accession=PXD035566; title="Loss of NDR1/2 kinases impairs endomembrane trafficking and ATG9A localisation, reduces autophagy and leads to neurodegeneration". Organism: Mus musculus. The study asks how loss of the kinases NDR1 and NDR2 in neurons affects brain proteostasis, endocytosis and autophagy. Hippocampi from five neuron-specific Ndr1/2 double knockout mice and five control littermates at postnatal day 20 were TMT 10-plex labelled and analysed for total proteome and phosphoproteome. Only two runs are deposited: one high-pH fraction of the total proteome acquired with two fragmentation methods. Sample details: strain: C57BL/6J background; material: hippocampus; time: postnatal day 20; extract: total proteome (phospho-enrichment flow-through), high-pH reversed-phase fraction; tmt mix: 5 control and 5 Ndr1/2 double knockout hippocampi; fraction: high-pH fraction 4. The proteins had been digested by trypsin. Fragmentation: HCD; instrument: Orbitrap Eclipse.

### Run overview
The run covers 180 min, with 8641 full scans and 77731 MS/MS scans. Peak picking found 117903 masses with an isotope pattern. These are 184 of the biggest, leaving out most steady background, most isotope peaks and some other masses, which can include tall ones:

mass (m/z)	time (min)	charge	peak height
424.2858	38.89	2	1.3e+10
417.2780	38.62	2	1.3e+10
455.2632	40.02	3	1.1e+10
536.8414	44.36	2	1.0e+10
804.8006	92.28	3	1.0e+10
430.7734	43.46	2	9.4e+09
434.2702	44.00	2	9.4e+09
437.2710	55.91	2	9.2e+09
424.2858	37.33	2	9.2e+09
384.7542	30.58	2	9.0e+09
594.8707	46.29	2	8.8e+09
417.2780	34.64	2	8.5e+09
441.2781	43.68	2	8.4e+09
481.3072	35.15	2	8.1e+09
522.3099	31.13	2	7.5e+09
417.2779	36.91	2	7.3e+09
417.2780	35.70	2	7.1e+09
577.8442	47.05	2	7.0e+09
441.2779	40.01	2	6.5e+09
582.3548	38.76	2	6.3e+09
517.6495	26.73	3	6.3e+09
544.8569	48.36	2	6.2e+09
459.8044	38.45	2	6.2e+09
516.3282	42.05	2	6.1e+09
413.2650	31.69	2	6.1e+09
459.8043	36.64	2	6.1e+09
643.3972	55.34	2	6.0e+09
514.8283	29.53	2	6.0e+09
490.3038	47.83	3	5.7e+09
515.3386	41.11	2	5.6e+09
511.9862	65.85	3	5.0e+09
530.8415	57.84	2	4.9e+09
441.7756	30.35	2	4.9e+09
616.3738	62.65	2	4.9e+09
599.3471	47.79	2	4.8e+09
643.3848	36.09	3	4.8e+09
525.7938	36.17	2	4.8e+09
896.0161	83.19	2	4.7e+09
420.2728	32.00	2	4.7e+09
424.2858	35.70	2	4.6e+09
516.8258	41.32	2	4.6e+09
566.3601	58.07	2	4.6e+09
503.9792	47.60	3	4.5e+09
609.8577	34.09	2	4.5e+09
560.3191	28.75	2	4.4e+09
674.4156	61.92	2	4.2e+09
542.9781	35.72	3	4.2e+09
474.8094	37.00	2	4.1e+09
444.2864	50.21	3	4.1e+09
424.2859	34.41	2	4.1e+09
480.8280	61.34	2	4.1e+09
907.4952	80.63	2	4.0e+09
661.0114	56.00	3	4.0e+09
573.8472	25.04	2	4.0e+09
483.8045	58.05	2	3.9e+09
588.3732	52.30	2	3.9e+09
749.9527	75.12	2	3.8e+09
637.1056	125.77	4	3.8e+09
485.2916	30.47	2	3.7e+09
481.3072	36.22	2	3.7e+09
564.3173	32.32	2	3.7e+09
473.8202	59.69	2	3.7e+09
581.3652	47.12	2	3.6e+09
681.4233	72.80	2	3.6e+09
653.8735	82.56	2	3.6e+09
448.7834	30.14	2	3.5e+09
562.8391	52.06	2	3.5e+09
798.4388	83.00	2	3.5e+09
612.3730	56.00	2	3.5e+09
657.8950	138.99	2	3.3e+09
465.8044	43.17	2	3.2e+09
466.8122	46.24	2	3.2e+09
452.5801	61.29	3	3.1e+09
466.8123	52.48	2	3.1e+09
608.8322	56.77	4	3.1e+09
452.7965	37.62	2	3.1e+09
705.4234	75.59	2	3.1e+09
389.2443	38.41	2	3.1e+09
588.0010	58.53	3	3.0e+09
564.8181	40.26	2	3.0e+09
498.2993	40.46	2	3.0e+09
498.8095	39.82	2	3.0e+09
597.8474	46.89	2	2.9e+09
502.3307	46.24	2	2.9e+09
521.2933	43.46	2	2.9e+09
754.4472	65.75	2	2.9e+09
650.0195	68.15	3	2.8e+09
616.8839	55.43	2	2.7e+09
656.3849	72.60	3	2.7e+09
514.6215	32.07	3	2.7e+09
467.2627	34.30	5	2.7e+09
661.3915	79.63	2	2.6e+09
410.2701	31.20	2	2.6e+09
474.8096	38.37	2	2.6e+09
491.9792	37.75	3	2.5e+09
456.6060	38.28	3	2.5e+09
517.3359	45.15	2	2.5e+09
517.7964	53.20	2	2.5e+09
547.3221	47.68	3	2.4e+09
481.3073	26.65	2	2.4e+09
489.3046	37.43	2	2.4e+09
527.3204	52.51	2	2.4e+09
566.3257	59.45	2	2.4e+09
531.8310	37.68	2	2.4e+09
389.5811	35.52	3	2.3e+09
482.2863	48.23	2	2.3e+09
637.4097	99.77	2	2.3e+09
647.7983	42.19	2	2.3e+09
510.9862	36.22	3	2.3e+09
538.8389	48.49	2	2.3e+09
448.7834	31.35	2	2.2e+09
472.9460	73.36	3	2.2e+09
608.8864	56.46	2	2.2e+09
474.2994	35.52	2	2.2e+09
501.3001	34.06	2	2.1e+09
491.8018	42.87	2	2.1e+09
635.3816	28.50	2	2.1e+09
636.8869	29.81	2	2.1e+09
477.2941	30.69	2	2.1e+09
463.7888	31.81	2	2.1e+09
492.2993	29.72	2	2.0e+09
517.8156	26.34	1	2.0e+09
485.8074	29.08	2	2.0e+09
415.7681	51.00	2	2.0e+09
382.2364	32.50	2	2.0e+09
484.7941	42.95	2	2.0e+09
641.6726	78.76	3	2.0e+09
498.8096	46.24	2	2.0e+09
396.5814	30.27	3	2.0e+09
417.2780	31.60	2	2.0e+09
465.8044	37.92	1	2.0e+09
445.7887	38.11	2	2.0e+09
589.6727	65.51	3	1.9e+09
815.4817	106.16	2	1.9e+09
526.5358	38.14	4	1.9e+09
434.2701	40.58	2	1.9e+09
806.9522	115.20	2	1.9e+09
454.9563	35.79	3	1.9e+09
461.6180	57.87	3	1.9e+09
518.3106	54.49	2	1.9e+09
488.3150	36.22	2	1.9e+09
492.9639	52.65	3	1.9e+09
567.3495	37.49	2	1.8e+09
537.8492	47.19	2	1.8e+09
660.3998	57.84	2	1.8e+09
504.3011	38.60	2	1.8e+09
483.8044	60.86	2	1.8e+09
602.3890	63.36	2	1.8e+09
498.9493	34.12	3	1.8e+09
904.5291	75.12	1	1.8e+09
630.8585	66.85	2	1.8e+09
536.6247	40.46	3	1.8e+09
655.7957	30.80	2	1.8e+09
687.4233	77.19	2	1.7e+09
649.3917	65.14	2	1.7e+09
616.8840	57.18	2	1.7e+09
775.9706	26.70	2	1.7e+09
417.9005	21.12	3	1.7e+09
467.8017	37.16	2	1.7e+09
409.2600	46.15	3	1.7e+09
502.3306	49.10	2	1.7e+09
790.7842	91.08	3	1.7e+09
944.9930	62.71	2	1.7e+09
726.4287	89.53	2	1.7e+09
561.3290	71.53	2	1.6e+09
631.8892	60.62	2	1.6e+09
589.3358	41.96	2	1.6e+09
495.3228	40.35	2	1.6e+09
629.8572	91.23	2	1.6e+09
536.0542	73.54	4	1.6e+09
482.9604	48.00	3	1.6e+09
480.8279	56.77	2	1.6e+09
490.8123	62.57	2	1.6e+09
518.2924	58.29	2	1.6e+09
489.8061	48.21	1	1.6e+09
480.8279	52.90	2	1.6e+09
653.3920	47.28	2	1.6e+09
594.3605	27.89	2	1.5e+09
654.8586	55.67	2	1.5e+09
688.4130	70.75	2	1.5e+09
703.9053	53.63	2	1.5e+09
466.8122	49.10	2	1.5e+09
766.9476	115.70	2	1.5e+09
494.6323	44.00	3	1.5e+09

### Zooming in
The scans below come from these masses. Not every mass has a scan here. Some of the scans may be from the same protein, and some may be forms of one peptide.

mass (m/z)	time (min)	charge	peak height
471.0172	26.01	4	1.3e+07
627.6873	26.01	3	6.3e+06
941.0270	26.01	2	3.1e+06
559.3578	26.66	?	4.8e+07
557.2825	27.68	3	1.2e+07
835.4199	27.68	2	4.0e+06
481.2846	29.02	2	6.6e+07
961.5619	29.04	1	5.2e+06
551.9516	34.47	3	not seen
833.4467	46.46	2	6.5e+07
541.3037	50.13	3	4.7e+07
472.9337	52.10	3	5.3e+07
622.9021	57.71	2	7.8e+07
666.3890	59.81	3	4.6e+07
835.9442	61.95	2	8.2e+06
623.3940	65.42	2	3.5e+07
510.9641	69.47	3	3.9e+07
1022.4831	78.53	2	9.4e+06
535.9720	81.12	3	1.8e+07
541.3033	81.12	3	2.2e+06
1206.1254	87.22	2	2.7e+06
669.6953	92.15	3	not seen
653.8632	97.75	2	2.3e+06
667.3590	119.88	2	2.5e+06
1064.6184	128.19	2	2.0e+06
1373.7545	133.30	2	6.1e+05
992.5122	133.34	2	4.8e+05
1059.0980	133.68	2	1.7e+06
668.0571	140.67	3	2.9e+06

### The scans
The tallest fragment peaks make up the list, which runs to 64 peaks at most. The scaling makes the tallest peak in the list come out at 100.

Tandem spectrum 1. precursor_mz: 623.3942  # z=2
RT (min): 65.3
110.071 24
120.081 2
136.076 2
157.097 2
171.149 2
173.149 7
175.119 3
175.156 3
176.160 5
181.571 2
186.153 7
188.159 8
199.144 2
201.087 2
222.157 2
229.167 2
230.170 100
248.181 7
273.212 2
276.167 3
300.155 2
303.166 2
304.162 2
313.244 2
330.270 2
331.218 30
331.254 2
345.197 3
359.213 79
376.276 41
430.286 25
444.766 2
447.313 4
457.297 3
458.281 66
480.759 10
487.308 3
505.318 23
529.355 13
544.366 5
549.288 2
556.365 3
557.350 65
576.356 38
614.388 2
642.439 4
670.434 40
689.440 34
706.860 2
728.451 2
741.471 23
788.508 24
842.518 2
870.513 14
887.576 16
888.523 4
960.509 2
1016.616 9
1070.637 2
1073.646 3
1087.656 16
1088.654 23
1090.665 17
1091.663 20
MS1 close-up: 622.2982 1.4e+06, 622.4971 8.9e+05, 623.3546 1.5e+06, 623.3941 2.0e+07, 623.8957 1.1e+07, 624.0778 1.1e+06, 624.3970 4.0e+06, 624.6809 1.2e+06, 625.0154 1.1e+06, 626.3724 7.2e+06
Best candidate: (tmt)-EVVLAEK(tmt), probability 85%
Matched peaks: 230.170 is cleaved tag, 359.213 is b1, 458.281 is b2, 557.350 is b3, 376.276 is y1, 670.434 is b4, 576.356 is y3, 689.440 is y4, 331.218 is a1, 430.286 is a2, 788.508 is y5, 741.471 is b5, 505.318 is y2, 887.576 is y6, 870.513 is b6, 529.355 is a3, 642.439 is a4, 487.308 is y2-H2O, 842.518 is a6, 199.144 is internal VV, 201.087 is internal AE, 614.388 is p-H2O^2, 171.149 is internal VV-CO

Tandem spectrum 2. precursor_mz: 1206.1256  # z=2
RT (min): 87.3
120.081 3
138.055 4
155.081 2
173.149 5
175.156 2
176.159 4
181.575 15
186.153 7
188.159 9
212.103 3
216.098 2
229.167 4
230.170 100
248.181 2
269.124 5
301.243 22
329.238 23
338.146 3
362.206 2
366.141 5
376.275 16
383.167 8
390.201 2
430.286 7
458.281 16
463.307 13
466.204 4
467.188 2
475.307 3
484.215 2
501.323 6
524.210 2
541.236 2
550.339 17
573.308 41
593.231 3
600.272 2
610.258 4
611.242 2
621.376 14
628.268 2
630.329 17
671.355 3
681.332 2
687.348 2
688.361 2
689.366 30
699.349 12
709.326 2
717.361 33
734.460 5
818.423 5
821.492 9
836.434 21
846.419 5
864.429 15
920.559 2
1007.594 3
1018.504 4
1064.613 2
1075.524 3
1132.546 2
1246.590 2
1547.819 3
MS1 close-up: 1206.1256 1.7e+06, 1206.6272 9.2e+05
Best candidate: (tmt)-VEDGSFPGGGNTGSVSLASSK(tmt), probability 99%
Protein: Protein enabled homolog (Enah, Q03173)
Matched peaks: 230.170 is cleaved tag, 573.308 is b3, 717.361 is b5, 689.366 is a5, 329.238 is b1, 301.243 is a1, 836.434 is a6, 630.329 is b4, 550.339 is y3, 376.275 is y1, 458.281 is b2, 864.429 is b6, 621.376 is y4, 463.307 is y2, 699.349 is b5-H2O, 821.492 is y6, 383.167 is internal PGGGN, 430.286 is a2, 846.419 is b6-H2O, 734.460 is y5, 269.124 is internal PGGG, 1018.504 is b8, 120.081 is imm F, 1075.524 is b9, 1007.594 is y8, 212.103 is internal PGG, 1547.819 is y15, 1246.590 is b11, 1064.613 is y9, 920.559 is y7, 155.081 is internal PG, 484.215 is internal PGGGNT, 1132.546 is b10, 216.098 is internal NT

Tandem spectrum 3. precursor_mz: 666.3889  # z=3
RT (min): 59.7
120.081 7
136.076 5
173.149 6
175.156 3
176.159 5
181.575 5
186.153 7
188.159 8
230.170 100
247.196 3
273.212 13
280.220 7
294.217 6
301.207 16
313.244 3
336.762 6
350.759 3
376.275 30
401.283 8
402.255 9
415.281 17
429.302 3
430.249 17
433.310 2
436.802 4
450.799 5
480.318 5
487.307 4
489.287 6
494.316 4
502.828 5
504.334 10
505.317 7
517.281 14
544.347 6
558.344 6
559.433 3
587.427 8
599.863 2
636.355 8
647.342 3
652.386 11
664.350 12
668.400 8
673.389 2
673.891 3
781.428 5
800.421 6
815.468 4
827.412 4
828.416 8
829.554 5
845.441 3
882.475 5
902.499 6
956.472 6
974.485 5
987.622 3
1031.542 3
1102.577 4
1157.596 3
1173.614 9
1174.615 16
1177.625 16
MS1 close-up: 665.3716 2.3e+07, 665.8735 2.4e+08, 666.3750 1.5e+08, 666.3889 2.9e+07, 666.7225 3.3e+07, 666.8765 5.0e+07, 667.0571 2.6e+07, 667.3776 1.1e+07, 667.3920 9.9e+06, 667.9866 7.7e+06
Best candidate: (tmt)-K(tmt)IEASQTEFEK(tmt), probability 99%
Protein: Protein transport protein Sec31A (Sec31a, Q3UPL0)
Matched peaks: 230.170 is cleaved tag, 376.275 is y1, 415.281 is b3^2, 652.386 is y3, 587.427 is b1, 120.081 is imm F, 505.317 is y2, 294.217 is b1^2, 558.344 is b6^2, 829.554 is b3, 882.475 is y5, 450.799 is b4^2, 781.428 is y4, 487.307 is y2-H2O, 494.316 is b5^2, 673.891 is b8^2 isotope, 350.759 is b2^2, 987.622 is b5, 559.433 is a1, 599.863 is b7-H2O^2, 673.389 is b8^2

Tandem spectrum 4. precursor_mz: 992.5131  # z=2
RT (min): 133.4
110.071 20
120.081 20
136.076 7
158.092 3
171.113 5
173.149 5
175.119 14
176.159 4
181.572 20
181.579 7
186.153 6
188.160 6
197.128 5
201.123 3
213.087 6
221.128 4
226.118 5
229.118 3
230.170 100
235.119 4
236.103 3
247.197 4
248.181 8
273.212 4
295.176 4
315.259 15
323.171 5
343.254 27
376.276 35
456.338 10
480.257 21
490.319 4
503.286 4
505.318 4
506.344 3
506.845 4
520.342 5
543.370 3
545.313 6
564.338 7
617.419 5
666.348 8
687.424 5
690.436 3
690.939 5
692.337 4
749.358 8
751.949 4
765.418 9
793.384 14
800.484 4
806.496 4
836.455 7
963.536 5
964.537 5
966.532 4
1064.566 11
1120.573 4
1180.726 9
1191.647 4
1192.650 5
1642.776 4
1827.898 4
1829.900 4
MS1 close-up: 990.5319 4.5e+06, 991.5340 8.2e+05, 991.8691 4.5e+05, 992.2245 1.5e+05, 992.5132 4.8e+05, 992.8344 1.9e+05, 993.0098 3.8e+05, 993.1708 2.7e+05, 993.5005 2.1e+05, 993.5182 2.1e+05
Best candidate: (tmt)-LLSSGFEIDTPDTFGR, probability 99%
Protein: Serine/threonine-protein phosphatase 6 regulatory ankyrin repeat subunit B (Ankrd44, B2RXR6)
Matched peaks: 230.170 is cleaved tag, 343.254 is b1, 480.257 is y4, 120.081 is imm F, 315.259 is a1, 175.119 is y1, 793.384 is y7, 456.338 is b2, 964.537 is b7 isotope, 687.424 is b5, 963.536 is b7, 692.337 is y6, 1191.647 is b9, 158.092 is y1-NH3, 543.370 is b3

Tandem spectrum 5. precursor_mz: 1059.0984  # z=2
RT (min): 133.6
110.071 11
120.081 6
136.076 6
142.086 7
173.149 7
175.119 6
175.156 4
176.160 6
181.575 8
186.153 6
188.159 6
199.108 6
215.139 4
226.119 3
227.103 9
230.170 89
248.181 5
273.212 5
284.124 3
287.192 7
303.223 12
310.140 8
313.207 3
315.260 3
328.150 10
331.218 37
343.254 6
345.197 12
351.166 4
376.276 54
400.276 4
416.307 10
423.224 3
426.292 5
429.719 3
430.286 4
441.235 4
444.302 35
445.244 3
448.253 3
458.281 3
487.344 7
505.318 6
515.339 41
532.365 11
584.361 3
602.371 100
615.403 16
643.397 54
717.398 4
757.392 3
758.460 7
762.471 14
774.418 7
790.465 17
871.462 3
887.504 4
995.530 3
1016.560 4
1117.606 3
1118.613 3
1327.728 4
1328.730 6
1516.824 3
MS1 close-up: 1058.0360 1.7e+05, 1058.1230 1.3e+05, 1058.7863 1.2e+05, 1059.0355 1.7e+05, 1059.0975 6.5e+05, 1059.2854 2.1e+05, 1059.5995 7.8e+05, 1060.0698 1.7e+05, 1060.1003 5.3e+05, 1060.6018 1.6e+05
Best candidate: (tmt)-TLAQFPETLLGDPEK(tmt), probability 99%
Protein: Potassium voltage-gated channel subfamily A member 4 (Kcna4, Q61423)
Matched peaks: 602.371 is y3, 230.170 is cleaved tag, 643.397 is b4, 376.276 is y1, 515.339 is b3, 331.218 is b1, 444.302 is b2, 790.465 is b5, 615.403 is a4, 762.471 is a5, 303.223 is a1, 328.150 is internal PET, 416.307 is a2, 227.103 is internal PE, 310.140 is internal PET-H2O, 487.344 is a3, 774.418 is y5, 505.318 is y2, 120.081 is imm F, 1328.730 is y10 isotope, 199.108 is internal PE-CO, 426.292 is b2-H2O, 717.398 is y4, 1327.728 is y10, 441.235 is internal PETL, 1016.560 is b7, 215.139 is internal TL, 1118.613 is b8 isotope, 1117.606 is b8, 757.392 is y5-NH3, 584.361 is y3-H2O

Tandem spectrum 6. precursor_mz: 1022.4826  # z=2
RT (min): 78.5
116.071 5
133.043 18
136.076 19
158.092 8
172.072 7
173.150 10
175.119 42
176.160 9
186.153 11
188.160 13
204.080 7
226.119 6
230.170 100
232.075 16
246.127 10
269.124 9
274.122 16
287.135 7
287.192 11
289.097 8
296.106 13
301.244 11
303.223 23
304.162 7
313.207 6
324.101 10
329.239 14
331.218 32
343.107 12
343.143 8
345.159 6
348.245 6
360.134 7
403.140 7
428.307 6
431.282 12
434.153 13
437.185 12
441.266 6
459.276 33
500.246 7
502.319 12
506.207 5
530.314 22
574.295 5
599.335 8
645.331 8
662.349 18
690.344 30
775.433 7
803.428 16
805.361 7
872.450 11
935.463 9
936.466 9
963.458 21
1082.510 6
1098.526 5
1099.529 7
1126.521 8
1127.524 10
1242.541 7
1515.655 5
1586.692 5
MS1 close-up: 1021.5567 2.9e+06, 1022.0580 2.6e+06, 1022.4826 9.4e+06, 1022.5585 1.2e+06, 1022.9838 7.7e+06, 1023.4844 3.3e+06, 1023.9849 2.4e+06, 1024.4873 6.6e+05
Best candidate: (tmt)-TQAC(cam)LC(cam)YIC(cam)AGNVER, probability 99%
Protein: Protein transport protein Sec31A (Sec31a, Q3UPL0)
Matched peaks: 230.170 is cleaved tag, 175.119 is y1, 459.276 is b2, 331.218 is b1, 690.344 is b4, 303.223 is a1, 530.314 is b3, 963.458 is b6, 136.076 is imm Y, 662.349 is a4, 133.043 is imm C(cam), 803.428 is b5, 434.153 is internal C(cam)LC(cam), 431.282 is a2, 437.185 is internal LC(cam)Y, 502.319 is a3, 1127.524 is b7 isotope, 936.466 is a6 isotope, 935.463 is a6, 158.092 is y1-NH3, 289.097 is internal C(cam)AG, 645.331 is y6, 1126.521 is b7, 403.140 is internal C(cam)AGN, 500.246 is y4-NH3, 360.134 is internal QAC(cam), 805.361 is y7, 287.135 is y2-NH3, 775.433 is a5, 304.162 is y2, 1099.529 is a7 isotope, 441.266 is b2-H2O, 345.159 is internal AC(cam)L, 574.295 is y5, 1098.526 is a7

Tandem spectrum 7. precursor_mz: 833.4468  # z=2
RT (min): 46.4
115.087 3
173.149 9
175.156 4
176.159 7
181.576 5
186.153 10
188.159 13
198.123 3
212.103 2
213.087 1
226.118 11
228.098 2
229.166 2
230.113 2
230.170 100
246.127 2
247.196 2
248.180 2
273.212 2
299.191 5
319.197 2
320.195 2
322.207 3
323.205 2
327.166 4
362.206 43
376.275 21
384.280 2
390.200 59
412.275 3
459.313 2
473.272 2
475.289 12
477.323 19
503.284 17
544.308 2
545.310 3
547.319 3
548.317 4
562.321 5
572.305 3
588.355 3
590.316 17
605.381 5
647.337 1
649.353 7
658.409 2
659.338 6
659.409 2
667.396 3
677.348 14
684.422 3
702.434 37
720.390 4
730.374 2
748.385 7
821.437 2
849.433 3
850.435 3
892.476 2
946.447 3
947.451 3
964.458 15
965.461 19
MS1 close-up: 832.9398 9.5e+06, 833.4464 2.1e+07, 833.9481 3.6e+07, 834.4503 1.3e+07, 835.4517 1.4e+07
Best candidate: (tmt)-C(cam)LSSATDPQTK(tmt), probability 99%
Protein: Protein transport protein Sec31A (Sec31a, Q3UPL0)
Matched peaks: 230.170 is cleaved tag, 390.200 is b1, 362.206 is a1, 702.434 is y4, 376.275 is y1, 477.323 is y2, 590.316 is b3, 503.284 is b2, 964.458 is b7, 677.348 is b4, 475.289 is a2, 226.118 is internal PQ, 748.385 is b5, 649.353 is a4, 659.338 is b4-H2O, 562.321 is a3, 605.381 is y3, 720.390 is a5, 327.166 is internal PQT, 588.355 is y3-NH3, 849.433 is b6, 684.422 is y4-H2O, 572.305 is b3-H2O, 947.451 is b7-H2O isotope, 946.447 is b7-H2O, 198.123 is internal PQ-CO, 821.437 is a6, 230.113 is internal QT, 730.374 is b5-H2O, 459.313 is y2-H2O, 212.103 is internal QT-H2O, 213.087 is internal DP

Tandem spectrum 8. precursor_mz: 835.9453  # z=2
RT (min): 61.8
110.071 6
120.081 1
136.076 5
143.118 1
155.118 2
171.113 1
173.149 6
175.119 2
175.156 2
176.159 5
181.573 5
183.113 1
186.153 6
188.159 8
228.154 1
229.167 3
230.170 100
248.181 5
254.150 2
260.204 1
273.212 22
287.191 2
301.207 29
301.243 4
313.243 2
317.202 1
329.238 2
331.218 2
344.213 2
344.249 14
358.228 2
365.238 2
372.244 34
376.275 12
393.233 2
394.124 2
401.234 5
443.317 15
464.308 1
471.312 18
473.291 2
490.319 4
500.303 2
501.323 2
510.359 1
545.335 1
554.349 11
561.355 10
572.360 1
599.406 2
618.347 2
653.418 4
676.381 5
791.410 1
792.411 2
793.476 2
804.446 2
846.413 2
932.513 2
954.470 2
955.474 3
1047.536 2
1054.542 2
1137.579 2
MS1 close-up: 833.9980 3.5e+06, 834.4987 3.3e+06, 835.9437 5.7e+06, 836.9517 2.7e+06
Best candidate: (tmt)-AAVM(ox)VYDDANK(tmt), probability 99%
Protein: Protein enabled homolog (Enah, Q03173)
Matched peaks: 230.170 is cleaved tag, 372.244 is b2, 301.207 is b1, 273.212 is a1, 471.312 is b3, 443.317 is a3, 344.249 is a2, 376.275 is y1, 554.349 is b4-CH4SO, 561.355 is y3, 676.381 is y4, 136.076 is imm Y, 490.319 is y2, 653.418 is b5-CH4SO, 618.347 is b4, 473.291 is y2-NH3, 394.124 is internal YDD, 954.470 is y6, 791.410 is y5, 143.118 is internal AV-CO, 171.113 is internal AV

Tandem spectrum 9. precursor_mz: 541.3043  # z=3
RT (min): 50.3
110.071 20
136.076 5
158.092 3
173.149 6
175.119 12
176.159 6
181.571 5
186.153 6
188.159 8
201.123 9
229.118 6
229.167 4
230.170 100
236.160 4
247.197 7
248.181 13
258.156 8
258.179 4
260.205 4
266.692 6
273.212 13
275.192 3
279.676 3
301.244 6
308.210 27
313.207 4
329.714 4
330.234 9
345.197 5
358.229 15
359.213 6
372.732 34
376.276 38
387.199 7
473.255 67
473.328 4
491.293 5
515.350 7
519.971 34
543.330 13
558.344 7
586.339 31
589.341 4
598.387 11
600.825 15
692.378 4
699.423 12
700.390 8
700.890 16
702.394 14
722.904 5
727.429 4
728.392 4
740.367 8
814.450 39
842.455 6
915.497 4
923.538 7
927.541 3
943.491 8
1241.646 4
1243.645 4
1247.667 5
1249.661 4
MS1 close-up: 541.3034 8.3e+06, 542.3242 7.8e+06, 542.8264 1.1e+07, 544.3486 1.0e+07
Best candidate: (tmt)-QDILDEM(ox)RK(tmt), probability 99%
Protein: Protein enabled homolog (Enah, Q03173)
Matched peaks: 230.170 is cleaved tag, 473.255 is b2, 814.450 is b5, 376.276 is y1, 519.971 is p-CH4SO^3, 586.339 is b3, 358.229 is b1, 699.423 is b4, 330.234 is a1, 943.491 is b6, 515.350 is y2-NH3, 558.344 is a3, 266.692 is y2^2, 915.497 is a6, 258.179 is y2-NH3^2

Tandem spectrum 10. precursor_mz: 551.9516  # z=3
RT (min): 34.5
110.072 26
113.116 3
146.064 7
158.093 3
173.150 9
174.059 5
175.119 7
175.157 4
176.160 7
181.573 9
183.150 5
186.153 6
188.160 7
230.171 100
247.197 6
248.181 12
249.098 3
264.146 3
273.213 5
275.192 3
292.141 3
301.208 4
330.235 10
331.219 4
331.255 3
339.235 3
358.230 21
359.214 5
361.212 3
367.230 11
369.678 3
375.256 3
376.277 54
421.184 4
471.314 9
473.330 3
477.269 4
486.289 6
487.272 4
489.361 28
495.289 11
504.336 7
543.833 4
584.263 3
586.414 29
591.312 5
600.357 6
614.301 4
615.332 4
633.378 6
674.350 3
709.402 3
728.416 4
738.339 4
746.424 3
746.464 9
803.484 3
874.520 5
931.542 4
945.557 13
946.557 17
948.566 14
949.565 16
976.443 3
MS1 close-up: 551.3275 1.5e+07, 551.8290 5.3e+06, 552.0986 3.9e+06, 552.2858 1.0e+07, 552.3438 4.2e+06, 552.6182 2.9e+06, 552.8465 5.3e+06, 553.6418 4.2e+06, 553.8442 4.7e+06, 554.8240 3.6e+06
Best candidate: (ac)-MM(ox)NGRPGHEPLK(tmt), probability 80%; alternatively (ac)-M(ox)MNGRPGHEPLK(tmt), probability 10%
The site of the modification is ambiguous.
Protein: NADH dehydrogenase [ubiquinone] 1 subunit C2 (Ndufc2, Q9CQ54)
Matched peaks for the first candidate: 230.171 is cleaved tag, 376.277 is y1, 586.414 is y3, 489.361 is y2, 110.072 is imm H, 358.230 is y4^2, 495.289 is y7-NH3^2, 146.064 is a1, 174.059 is b1, 738.339 is b7-CH4SO, 421.184 is internal PGHE, 584.263 is b5-CH4SO, 292.141 is internal PGH

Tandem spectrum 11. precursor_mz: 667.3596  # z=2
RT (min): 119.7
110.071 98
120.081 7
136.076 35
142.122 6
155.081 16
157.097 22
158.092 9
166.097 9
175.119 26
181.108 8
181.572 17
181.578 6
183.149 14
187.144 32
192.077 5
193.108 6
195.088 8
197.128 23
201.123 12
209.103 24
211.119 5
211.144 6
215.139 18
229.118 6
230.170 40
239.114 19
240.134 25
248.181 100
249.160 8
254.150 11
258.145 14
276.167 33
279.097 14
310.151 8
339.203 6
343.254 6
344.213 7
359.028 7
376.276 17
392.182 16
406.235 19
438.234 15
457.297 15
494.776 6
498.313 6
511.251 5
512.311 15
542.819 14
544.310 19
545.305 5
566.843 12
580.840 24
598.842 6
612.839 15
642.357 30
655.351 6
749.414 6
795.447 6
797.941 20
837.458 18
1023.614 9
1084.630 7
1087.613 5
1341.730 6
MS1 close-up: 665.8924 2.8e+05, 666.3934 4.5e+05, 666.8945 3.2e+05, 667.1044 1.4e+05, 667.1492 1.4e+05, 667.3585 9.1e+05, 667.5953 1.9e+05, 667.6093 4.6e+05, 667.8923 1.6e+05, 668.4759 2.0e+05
Best candidate: no confident match

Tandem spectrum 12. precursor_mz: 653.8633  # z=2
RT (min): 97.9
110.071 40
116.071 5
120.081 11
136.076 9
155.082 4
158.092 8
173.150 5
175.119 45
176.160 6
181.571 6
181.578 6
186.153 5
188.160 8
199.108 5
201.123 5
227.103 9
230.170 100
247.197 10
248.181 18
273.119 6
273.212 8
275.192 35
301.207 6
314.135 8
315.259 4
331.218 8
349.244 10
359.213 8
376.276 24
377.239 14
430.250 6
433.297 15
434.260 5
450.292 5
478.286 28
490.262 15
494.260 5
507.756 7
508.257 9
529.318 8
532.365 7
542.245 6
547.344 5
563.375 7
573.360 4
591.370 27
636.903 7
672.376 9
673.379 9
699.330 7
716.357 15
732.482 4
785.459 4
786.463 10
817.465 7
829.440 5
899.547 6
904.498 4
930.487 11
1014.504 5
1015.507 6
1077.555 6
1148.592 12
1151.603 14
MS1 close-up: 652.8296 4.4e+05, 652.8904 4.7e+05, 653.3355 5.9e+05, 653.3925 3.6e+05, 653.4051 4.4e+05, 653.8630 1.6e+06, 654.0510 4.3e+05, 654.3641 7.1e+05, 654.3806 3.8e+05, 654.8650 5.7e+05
Best candidate: (tmt)-FTIPESLDR, probability 99%
Protein: Transducin-like enhancer protein 1 (Tle1, Q62440)
Matched peaks: 230.170 is cleaved tag, 175.119 is y1, 478.286 is b2, 591.370 is b3, 716.357 is y6, 490.262 is y4, 377.239 is b1, 120.081 is imm F, 930.487 is y8, 349.244 is a1, 314.135 is internal PES, 158.092 is y1-NH3, 563.375 is a3, 699.330 is y6-NH3, 817.465 is b5, 273.119 is y2-NH3, 542.245 is internal PESLD, 450.292 is a2, 829.440 is y7, 904.498 is b6, 573.360 is b3-H2O

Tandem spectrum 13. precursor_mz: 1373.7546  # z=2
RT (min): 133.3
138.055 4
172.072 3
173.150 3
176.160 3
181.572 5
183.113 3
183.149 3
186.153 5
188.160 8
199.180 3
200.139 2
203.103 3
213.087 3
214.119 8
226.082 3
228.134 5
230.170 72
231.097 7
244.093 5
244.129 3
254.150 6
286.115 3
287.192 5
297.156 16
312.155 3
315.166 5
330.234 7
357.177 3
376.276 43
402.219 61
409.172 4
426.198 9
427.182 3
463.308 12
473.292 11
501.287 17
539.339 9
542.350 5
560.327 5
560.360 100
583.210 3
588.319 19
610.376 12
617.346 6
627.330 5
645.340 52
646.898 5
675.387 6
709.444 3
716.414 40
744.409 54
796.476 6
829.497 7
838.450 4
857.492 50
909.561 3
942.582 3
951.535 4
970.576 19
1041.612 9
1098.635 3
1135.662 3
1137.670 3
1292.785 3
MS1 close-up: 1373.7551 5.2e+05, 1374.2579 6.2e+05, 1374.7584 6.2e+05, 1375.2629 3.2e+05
Best candidate: (tmt)-GDVSGVLIAGGENGNIILYDPSK(tmt), probability 99%
Protein: Protein transport protein Sec31A (Sec31a, Q3UPL0)
Matched peaks: 560.360 is y3, 230.170 is cleaved tag, 402.219 is b2, 744.409 is b6, 645.340 is b5, 857.492 is b7, 376.276 is y1, 716.414 is a6, 588.319 is b4, 970.576 is b8, 501.287 is b3, 463.308 is y2, 473.292 is a3, 1041.612 is b9, 829.497 is a7, 675.387 is y4, 617.346 is a5, 560.327 is a4, 542.350 is y3-H2O, 228.134 is internal NI, 244.093 is internal EN, 627.330 is b5-H2O, 287.192 is b1, 951.535 is y6, 838.450 is y5, 286.115 is internal NGN, 244.129 is internal VSG, 1098.635 is b10, 942.582 is a8, 172.072 is internal NG, 226.082 is internal EN-H2O, 213.087 is internal DP, 200.139 is internal NI-CO

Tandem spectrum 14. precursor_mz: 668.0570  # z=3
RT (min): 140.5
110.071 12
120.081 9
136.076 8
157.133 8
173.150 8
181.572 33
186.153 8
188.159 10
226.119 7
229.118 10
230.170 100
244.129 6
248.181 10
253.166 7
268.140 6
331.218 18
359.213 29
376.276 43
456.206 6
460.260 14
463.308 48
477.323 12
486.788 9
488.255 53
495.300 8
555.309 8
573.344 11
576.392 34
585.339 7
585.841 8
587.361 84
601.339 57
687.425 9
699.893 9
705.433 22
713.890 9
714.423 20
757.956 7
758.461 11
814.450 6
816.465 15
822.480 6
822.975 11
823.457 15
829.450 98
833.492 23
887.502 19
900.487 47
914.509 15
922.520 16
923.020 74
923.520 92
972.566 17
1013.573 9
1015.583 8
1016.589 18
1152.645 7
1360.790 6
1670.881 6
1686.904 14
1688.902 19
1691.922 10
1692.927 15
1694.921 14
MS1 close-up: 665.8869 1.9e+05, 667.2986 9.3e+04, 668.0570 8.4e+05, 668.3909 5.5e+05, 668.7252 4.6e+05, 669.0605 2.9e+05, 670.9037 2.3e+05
Best candidate: (tmt)-EELIDAIRQELSK(tmt), probability 99%
Protein: Protein enabled homolog (Enah, Q03173)
Matched peaks: 230.170 is cleaved tag, 829.450 is b5, 587.361 is y8^2, 601.339 is b3, 488.255 is b2, 463.308 is y2, 900.487 is b6, 376.276 is y1, 576.392 is y3, 359.213 is b1, 833.492 is y5, 705.433 is y4, 714.423 is b4, 331.218 is a1, 972.566 is y6-NH3, 816.465 is y5-NH3, 460.260 is a2, 573.344 is a3, 822.975 is y12^2 isotope, 758.461 is y11^2 isotope, 229.118 is internal ID, 486.788 is y6-NH3^2, 713.890 is b10^2, 687.425 is y4-H2O, 1013.573 is b7, 495.300 is y6^2, 585.841 is b8^2 isotope, 757.956 is y11^2, 585.339 is b8^2, 1152.645 is b8-NH3, 822.480 is y12^2

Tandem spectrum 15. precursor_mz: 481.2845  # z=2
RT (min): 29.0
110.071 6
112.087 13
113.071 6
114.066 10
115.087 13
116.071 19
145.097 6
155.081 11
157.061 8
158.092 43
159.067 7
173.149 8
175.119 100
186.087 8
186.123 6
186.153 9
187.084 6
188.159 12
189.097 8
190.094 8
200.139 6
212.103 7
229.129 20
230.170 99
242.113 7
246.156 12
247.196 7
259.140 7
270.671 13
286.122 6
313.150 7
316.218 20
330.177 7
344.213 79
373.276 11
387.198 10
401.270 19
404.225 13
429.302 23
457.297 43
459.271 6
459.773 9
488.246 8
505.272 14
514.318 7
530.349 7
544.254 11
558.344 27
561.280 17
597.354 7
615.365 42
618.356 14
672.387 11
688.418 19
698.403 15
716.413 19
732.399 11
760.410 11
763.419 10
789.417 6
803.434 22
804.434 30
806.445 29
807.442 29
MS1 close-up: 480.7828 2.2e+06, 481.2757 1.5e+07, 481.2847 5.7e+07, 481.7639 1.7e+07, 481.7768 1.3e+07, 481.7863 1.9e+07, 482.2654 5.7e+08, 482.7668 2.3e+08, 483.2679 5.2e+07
Best candidate: (tmt)-NLTGTAR, probability 99%
Protein: Casein kinase I isoform delta (Csnk1d, Q9DC28) (or a close relative)
Matched peaks: 175.119 is y1, 230.170 is cleaved tag, 344.213 is b1, 457.297 is b2, 158.092 is y1-NH3, 615.365 is b4, 558.344 is b3, 429.302 is a2, 316.218 is a1, 229.129 is y2-NH3, 688.418 is a5, 716.413 is b5, 698.403 is b5-H2O, 618.356 is y6, 505.272 is y5, 404.225 is y4, 112.087 is imm R-NH3, 246.156 is y2, 387.198 is y4-NH3, 488.246 is y5-NH3, 530.349 is a3, 597.354 is b4-H2O, 330.177 is y3-NH3

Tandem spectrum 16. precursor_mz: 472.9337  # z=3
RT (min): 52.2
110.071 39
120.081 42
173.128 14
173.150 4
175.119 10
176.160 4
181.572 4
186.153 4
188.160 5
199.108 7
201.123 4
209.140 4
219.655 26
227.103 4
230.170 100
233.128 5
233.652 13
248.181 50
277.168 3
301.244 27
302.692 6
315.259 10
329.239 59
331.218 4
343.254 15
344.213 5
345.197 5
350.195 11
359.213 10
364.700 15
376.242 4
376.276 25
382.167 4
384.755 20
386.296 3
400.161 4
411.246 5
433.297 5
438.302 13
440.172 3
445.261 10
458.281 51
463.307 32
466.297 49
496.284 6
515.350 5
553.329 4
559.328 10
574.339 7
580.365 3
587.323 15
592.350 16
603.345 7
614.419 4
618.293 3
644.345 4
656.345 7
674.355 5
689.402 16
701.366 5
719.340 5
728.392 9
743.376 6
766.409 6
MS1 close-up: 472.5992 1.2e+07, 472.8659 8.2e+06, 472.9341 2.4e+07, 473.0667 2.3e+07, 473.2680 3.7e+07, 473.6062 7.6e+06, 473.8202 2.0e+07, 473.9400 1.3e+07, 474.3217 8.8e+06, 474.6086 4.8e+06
Best candidate: (tmt)-VHFDPESK(tmt), probability 99%
Protein: Elongation factor G, mitochondrial (Gfm1, Q8K0D5)
Matched peaks: 230.170 is cleaved tag, 329.239 is b1, 466.297 is b2, 120.081 is imm F, 110.071 is imm H, 463.307 is y2, 301.244 is a1, 376.276 is y1, 592.350 is y3, 689.402 is y4, 364.700 is b4^2, 233.652 is b2^2, 438.302 is a2, 728.392 is b4, 574.339 is y3-H2O, 199.108 is internal PE-CO, 227.103 is internal PE, 400.161 is internal HFD

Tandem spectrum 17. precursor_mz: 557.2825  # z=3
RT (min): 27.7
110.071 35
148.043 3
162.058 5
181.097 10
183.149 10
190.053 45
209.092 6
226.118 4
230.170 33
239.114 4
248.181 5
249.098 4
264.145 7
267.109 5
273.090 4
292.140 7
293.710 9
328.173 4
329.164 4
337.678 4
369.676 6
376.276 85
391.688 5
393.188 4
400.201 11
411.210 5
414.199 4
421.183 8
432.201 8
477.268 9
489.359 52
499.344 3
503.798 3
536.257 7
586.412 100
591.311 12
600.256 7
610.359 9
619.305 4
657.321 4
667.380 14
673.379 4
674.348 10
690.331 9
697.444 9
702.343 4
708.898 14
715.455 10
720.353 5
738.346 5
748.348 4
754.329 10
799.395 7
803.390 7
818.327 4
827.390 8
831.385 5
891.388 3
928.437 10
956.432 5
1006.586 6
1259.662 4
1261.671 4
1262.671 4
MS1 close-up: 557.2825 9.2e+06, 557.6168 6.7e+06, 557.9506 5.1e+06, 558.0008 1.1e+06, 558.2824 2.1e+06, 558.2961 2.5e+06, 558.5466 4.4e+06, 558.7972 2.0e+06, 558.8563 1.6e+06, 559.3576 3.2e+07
Best candidate: (ac)-M(ox)M(ox)NGRPGHEPLK(tmt), probability 99%
Protein: NADH dehydrogenase [ubiquinone] 1 subunit C2 (Ndufc2, Q9CQ54)
Matched peaks: 586.412 is y3, 376.276 is y1, 489.359 is y2, 190.053 is b1, 110.071 is imm H, 230.170 is cleaved tag, 667.380 is y10^2, 754.329 is b7-CH4SO, 715.455 is y4, 697.444 is y4-H2O, 293.710 is y3^2, 610.359 is y9^2, 421.183 is internal PGHE, 600.256 is b5-CH4SO, 292.140 is internal PGH, 1006.586 is y7, 267.109 is internal HE, 162.058 is a1, 273.090 is b2-CH4SO, 328.173 is internal NGR, 818.327 is b7, 239.114 is internal HE-CO, 249.098 is internal HE-H2O, 503.798 is y7^2, 891.388 is b8-CH4SO

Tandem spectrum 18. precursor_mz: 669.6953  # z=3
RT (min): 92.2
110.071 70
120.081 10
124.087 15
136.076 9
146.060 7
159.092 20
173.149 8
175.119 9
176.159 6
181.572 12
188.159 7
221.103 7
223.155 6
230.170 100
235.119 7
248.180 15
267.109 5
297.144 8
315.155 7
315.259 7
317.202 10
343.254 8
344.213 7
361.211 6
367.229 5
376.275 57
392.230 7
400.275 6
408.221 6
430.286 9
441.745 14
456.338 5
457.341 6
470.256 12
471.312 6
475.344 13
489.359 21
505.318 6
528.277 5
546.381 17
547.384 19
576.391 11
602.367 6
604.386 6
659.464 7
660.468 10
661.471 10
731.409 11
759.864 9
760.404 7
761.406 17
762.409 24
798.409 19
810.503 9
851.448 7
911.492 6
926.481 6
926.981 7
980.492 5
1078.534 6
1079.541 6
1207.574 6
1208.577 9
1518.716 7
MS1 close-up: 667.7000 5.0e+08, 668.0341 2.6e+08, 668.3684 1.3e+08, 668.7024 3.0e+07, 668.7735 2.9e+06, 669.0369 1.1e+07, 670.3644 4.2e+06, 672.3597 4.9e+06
Best candidate: (tmt)-NWREIVESC(cam)DLK(tmt), probability 99%
Protein: Protein transport protein Sec31A (Sec31a, Q3UPL0)
Matched peaks: 230.170 is cleaved tag, 376.275 is y1, 489.359 is y2, 159.092 is imm W, 798.409 is b4-NH3, 759.864 is b10^2, 851.448 is y5, 1518.716 is b10, 344.213 is b1, 911.492 is b5-NH3, 604.386 is y3, 408.221 is b4^2, 980.492 is y6

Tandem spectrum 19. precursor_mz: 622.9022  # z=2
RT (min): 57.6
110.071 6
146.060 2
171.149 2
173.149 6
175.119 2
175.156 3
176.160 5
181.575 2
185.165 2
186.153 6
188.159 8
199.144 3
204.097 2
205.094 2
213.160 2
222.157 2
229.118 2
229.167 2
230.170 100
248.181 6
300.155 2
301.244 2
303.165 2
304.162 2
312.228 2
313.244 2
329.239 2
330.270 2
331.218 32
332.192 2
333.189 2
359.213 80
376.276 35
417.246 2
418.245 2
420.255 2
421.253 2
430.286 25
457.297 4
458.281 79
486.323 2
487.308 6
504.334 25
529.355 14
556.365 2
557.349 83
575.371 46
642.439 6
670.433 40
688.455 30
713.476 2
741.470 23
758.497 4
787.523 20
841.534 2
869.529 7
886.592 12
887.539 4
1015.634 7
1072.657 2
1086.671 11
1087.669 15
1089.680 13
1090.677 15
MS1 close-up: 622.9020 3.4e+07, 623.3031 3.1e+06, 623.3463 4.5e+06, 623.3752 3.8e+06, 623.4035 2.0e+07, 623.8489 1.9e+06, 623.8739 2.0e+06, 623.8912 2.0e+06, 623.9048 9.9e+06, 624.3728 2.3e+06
Best candidate: (tmt)-EVVIAQK(tmt), probability 99%
Protein: Protein transport protein Sec31A (Sec31a, Q3UPL0)
Matched peaks: 230.170 is cleaved tag, 557.349 is b3, 359.213 is b1, 458.281 is b2, 575.371 is y3, 670.433 is b4, 376.276 is y1, 331.218 is a1, 688.455 is y4, 430.286 is a2, 504.334 is y2, 741.470 is b5, 787.523 is y5, 529.355 is a3, 886.592 is y6, 869.529 is b6, 642.439 is a4, 487.308 is y2-NH3, 199.144 is internal VV, 486.323 is y2-H2O, 171.149 is internal VV-CO, 713.476 is a5, 213.160 is internal VI, 312.228 is internal VVI, 185.165 is internal VI-CO, 841.534 is a6

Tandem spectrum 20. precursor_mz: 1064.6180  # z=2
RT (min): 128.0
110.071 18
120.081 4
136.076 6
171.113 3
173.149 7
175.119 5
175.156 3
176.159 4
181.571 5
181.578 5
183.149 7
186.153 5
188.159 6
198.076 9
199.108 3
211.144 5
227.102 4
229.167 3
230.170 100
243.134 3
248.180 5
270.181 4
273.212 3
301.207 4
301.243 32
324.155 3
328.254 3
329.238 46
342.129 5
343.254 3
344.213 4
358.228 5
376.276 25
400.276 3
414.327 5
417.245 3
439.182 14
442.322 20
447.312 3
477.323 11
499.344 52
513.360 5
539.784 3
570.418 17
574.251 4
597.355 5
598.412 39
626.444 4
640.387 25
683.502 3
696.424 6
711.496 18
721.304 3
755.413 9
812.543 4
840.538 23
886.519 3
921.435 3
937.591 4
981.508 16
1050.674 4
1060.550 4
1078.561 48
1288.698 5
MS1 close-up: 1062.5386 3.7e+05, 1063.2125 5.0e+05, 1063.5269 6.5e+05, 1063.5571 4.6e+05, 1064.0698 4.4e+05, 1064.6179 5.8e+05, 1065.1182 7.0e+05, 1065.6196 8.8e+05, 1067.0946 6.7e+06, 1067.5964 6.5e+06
Best candidate: (tmt)-VIGVLEPLPPEDYTK(tmt), probability 99%
Protein: Elongation factor G, mitochondrial (Gfm1, Q8K0D5)
Matched peaks: 230.170 is cleaved tag, 499.344 is b3, 1078.561 is y7, 329.238 is b1, 598.412 is b4, 301.243 is a1, 376.276 is y1, 640.387 is y3, 840.538 is b6, 442.322 is b2, 711.496 is b5, 570.418 is a4, 981.508 is y6, 439.182 is internal PPED, 477.323 is y2, 755.413 is y4, 183.149 is internal PL-CO, 136.076 is imm Y, 342.129 is internal PED, 1288.698 is y9, 211.144 is internal PL, 414.327 is a2, 1060.550 is y7-H2O, 937.591 is b7, 270.181 is internal IGV, 812.543 is a6, 227.102 is internal EP, 1050.674 is b8, 324.155 is internal PPE, 539.784 is y7^2, 683.502 is a5, 199.108 is internal EP-CO, 243.134 is internal LE, 171.113 is internal IG

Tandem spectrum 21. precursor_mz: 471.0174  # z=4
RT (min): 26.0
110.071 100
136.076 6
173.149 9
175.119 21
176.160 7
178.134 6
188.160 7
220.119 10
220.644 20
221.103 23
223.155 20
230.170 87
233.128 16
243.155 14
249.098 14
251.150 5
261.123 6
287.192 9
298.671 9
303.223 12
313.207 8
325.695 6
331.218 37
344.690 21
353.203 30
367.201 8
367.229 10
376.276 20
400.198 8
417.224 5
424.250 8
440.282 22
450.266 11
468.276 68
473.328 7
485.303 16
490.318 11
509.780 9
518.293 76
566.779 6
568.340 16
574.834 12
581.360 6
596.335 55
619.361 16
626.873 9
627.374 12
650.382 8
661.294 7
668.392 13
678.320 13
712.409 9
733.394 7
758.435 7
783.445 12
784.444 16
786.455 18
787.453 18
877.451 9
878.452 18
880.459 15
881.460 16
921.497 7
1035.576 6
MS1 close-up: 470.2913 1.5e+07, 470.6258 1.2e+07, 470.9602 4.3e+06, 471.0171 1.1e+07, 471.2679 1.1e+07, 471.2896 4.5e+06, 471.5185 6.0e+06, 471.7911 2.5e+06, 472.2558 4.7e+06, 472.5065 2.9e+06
Best candidate: (tmt)-THQHIPYRENK(tmt), probability 99%
Protein: Casein kinase I isoform delta (Csnk1d, Q9DC28) (or a close relative)
Matched peaks: 110.071 is imm H, 230.170 is cleaved tag, 518.293 is y6^2, 468.276 is b2, 596.335 is b3, 331.218 is b1, 440.282 is a2, 223.155 is internal HI-CO, 376.276 is y1, 568.340 is a3, 233.128 is internal PY-CO, 619.361 is y3, 303.223 is a1, 574.834 is y7^2, 450.266 is b2-H2O, 490.318 is y2, 298.671 is b3^2, 509.780 is y6-NH3^2, 367.201 is b4^2, 758.435 is y4-NH3, 921.497 is y5-NH3, 733.394 is b4, 136.076 is imm Y, 1035.576 is y6, 261.123 is internal PY, 251.150 is internal HI, 417.224 is internal PYR

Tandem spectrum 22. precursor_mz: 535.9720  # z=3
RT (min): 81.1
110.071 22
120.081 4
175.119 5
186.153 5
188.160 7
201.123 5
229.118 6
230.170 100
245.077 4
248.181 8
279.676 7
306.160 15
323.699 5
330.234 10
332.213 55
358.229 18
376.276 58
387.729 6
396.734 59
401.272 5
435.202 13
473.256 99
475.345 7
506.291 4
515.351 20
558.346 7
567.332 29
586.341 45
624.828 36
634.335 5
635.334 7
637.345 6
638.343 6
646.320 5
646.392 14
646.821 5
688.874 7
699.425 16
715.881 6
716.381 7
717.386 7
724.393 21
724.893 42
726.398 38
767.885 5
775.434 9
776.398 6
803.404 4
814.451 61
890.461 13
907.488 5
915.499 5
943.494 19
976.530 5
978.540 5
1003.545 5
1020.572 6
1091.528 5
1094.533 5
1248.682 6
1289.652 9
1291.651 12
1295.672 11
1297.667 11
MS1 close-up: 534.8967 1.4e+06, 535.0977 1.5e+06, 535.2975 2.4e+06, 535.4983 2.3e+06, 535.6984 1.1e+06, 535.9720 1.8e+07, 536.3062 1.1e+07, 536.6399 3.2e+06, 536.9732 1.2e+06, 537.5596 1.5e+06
Relative to scan 9, the neutral mass is about 16.00 Da lighter. Shared peaks include that scan's b1, b2, b3, b4, b5, b6 and y1.
Best candidate: (tmt)-QDILDEMRK(tmt), probability 99%
Protein: Protein enabled homolog (Enah, Q03173)
Matched peaks: 230.170 is cleaved tag, 473.256 is b2, 814.451 is b5, 396.734 is y4^2, 376.276 is y1, 332.213 is y3^2, 586.341 is b3, 567.332 is y7^2, 515.351 is y2-NH3, 943.494 is b6, 358.229 is b1, 699.425 is b4, 646.392 is y3-NH3, 890.461 is y5-NH3, 330.234 is a1, 775.434 is y4-NH3, 558.346 is a3, 387.729 is y4-H2O^2, 229.118 is internal DI, 1020.572 is y6, 1248.682 is y8, 323.699 is y3-NH3^2, 1003.545 is y6-NH3, 907.488 is y5, 915.499 is a6, 201.123 is internal DI-CO, 245.077 is internal DE

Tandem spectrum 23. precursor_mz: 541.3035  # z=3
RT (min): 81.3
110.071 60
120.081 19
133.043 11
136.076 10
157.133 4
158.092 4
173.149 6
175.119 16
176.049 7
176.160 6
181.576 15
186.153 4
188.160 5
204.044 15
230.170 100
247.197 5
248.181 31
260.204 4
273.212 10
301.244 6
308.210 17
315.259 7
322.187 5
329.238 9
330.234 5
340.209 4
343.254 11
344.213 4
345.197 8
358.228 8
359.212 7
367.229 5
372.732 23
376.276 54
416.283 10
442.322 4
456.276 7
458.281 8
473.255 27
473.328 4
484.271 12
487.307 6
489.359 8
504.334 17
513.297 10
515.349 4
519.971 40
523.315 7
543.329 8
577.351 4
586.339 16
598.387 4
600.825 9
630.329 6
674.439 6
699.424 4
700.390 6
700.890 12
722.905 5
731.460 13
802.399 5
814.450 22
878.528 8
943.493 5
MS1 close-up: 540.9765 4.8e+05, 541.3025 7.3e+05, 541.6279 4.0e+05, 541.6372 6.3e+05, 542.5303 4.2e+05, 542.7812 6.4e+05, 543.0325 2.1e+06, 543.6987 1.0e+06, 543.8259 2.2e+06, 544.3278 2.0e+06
The same precursor as scan 9, but 31 min later. The peaks in common include that scan's b1, b2, b3, b4, b5, b6 and y1.
Best candidate: (tmt)-QDILDEM(ox)RK(tmt), probability 99%
Protein: Protein enabled homolog (Enah, Q03173)
Matched peaks: 230.170 is cleaved tag, 376.276 is y1, 519.971 is p-CH4SO^3, 473.255 is b2, 814.450 is b5, 308.210 is y3-CH4SO^2, 586.339 is b3, 358.228 is b1, 943.493 is b6, 330.234 is a1, 699.424 is b4, 340.209 is y3^2, 515.349 is y2-NH3

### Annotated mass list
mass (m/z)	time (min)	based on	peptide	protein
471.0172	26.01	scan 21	(tmt)-THQHIPYRENK(tmt)	Csnk1d (or a close relative)
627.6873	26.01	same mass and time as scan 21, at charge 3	(tmt)-THQHIPYRENK(tmt)	Csnk1d (or a close relative)
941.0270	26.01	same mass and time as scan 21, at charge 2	(tmt)-THQHIPYRENK(tmt)	Csnk1d (or a close relative)
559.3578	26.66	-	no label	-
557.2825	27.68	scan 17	(ac)-M(ox)M(ox)NGRPGHEPLK(tmt)	Ndufc2
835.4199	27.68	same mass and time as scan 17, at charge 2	(ac)-M(ox)M(ox)NGRPGHEPLK(tmt)	Ndufc2
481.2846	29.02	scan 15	(tmt)-NLTGTAR	Csnk1d (or a close relative)
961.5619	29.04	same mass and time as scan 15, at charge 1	(tmt)-NLTGTAR	Csnk1d (or a close relative)
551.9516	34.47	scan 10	(ac)-MM(ox)NGRPGHEPLK(tmt) (site uncertain)	Ndufc2
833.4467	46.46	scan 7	(tmt)-C(cam)LSSATDPQTK(tmt)	Sec31a
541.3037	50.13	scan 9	(tmt)-QDILDEM(ox)RK(tmt)	Enah
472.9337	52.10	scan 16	(tmt)-VHFDPESK(tmt)	Gfm1
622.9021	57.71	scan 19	(tmt)-EVVIAQK(tmt)	Sec31a
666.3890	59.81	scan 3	(tmt)-K(tmt)IEASQTEFEK(tmt)	Sec31a
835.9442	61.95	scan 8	(tmt)-AAVM(ox)VYDDANK(tmt)	Enah
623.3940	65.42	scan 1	(tmt)-EVVLAEK(tmt)	-
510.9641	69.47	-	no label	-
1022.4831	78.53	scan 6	(tmt)-TQAC(cam)LC(cam)YIC(cam)AGNVER	Sec31a
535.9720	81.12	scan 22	(tmt)-QDILDEMRK(tmt)	Enah
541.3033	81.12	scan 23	(tmt)-QDILDEM(ox)RK(tmt)	Enah
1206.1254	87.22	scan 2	(tmt)-VEDGSFPGGGNTGSVSLASSK(tmt)	Enah
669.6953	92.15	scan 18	(tmt)-NWREIVESC(cam)DLK(tmt)	Sec31a
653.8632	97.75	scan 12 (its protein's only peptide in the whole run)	(tmt)-FTIPESLDR	Tle1 (rests on one peptide)
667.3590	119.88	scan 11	no label	-
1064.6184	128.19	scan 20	(tmt)-VIGVLEPLPPEDYTK(tmt)	Gfm1
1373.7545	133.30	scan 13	(tmt)-GDVSGVLIAGGENGNIILYDPSK(tmt)	Sec31a
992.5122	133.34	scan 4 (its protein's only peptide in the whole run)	(tmt)-LLSSGFEIDTPDTFGR	Ankrd44 (rests on one peptide)
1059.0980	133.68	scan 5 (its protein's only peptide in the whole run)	(tmt)-TLAQFPETLLGDPEK(tmt)	Kcna4 (rests on one peptide)
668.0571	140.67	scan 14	(tmt)-EELIDAIRQELSK(tmt)	Enah

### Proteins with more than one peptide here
- Scans 2, 8, 9, 14, 22 and 23: 4 peptides of Protein enabled homolog (Enah, Q03173). These scans cover residues 11-21, 639-659, 771-779 and 786-798 of its 802 residues.
- Scans 3, 6, 7, 13, 18 and 19: 6 peptides of Protein transport protein Sec31A (Sec31a, Q3UPL0). These scans cover residues 83-105, 112-118, 460-470, 635-646, 685-699 and 1140-1150 of its 1230 residues.
- Scans 15 and 21: 2 peptides of Casein kinase I isoform delta (Csnk1d, Q9DC28). These scans cover residues 161-178 of its 415 residues. Each could also come from a close relative.
- Scans 16 and 20: 2 peptides of Elongation factor G, mitochondrial (Gfm1, Q8K0D5). These scans cover residues 482-489 and 552-566 of its 751 residues.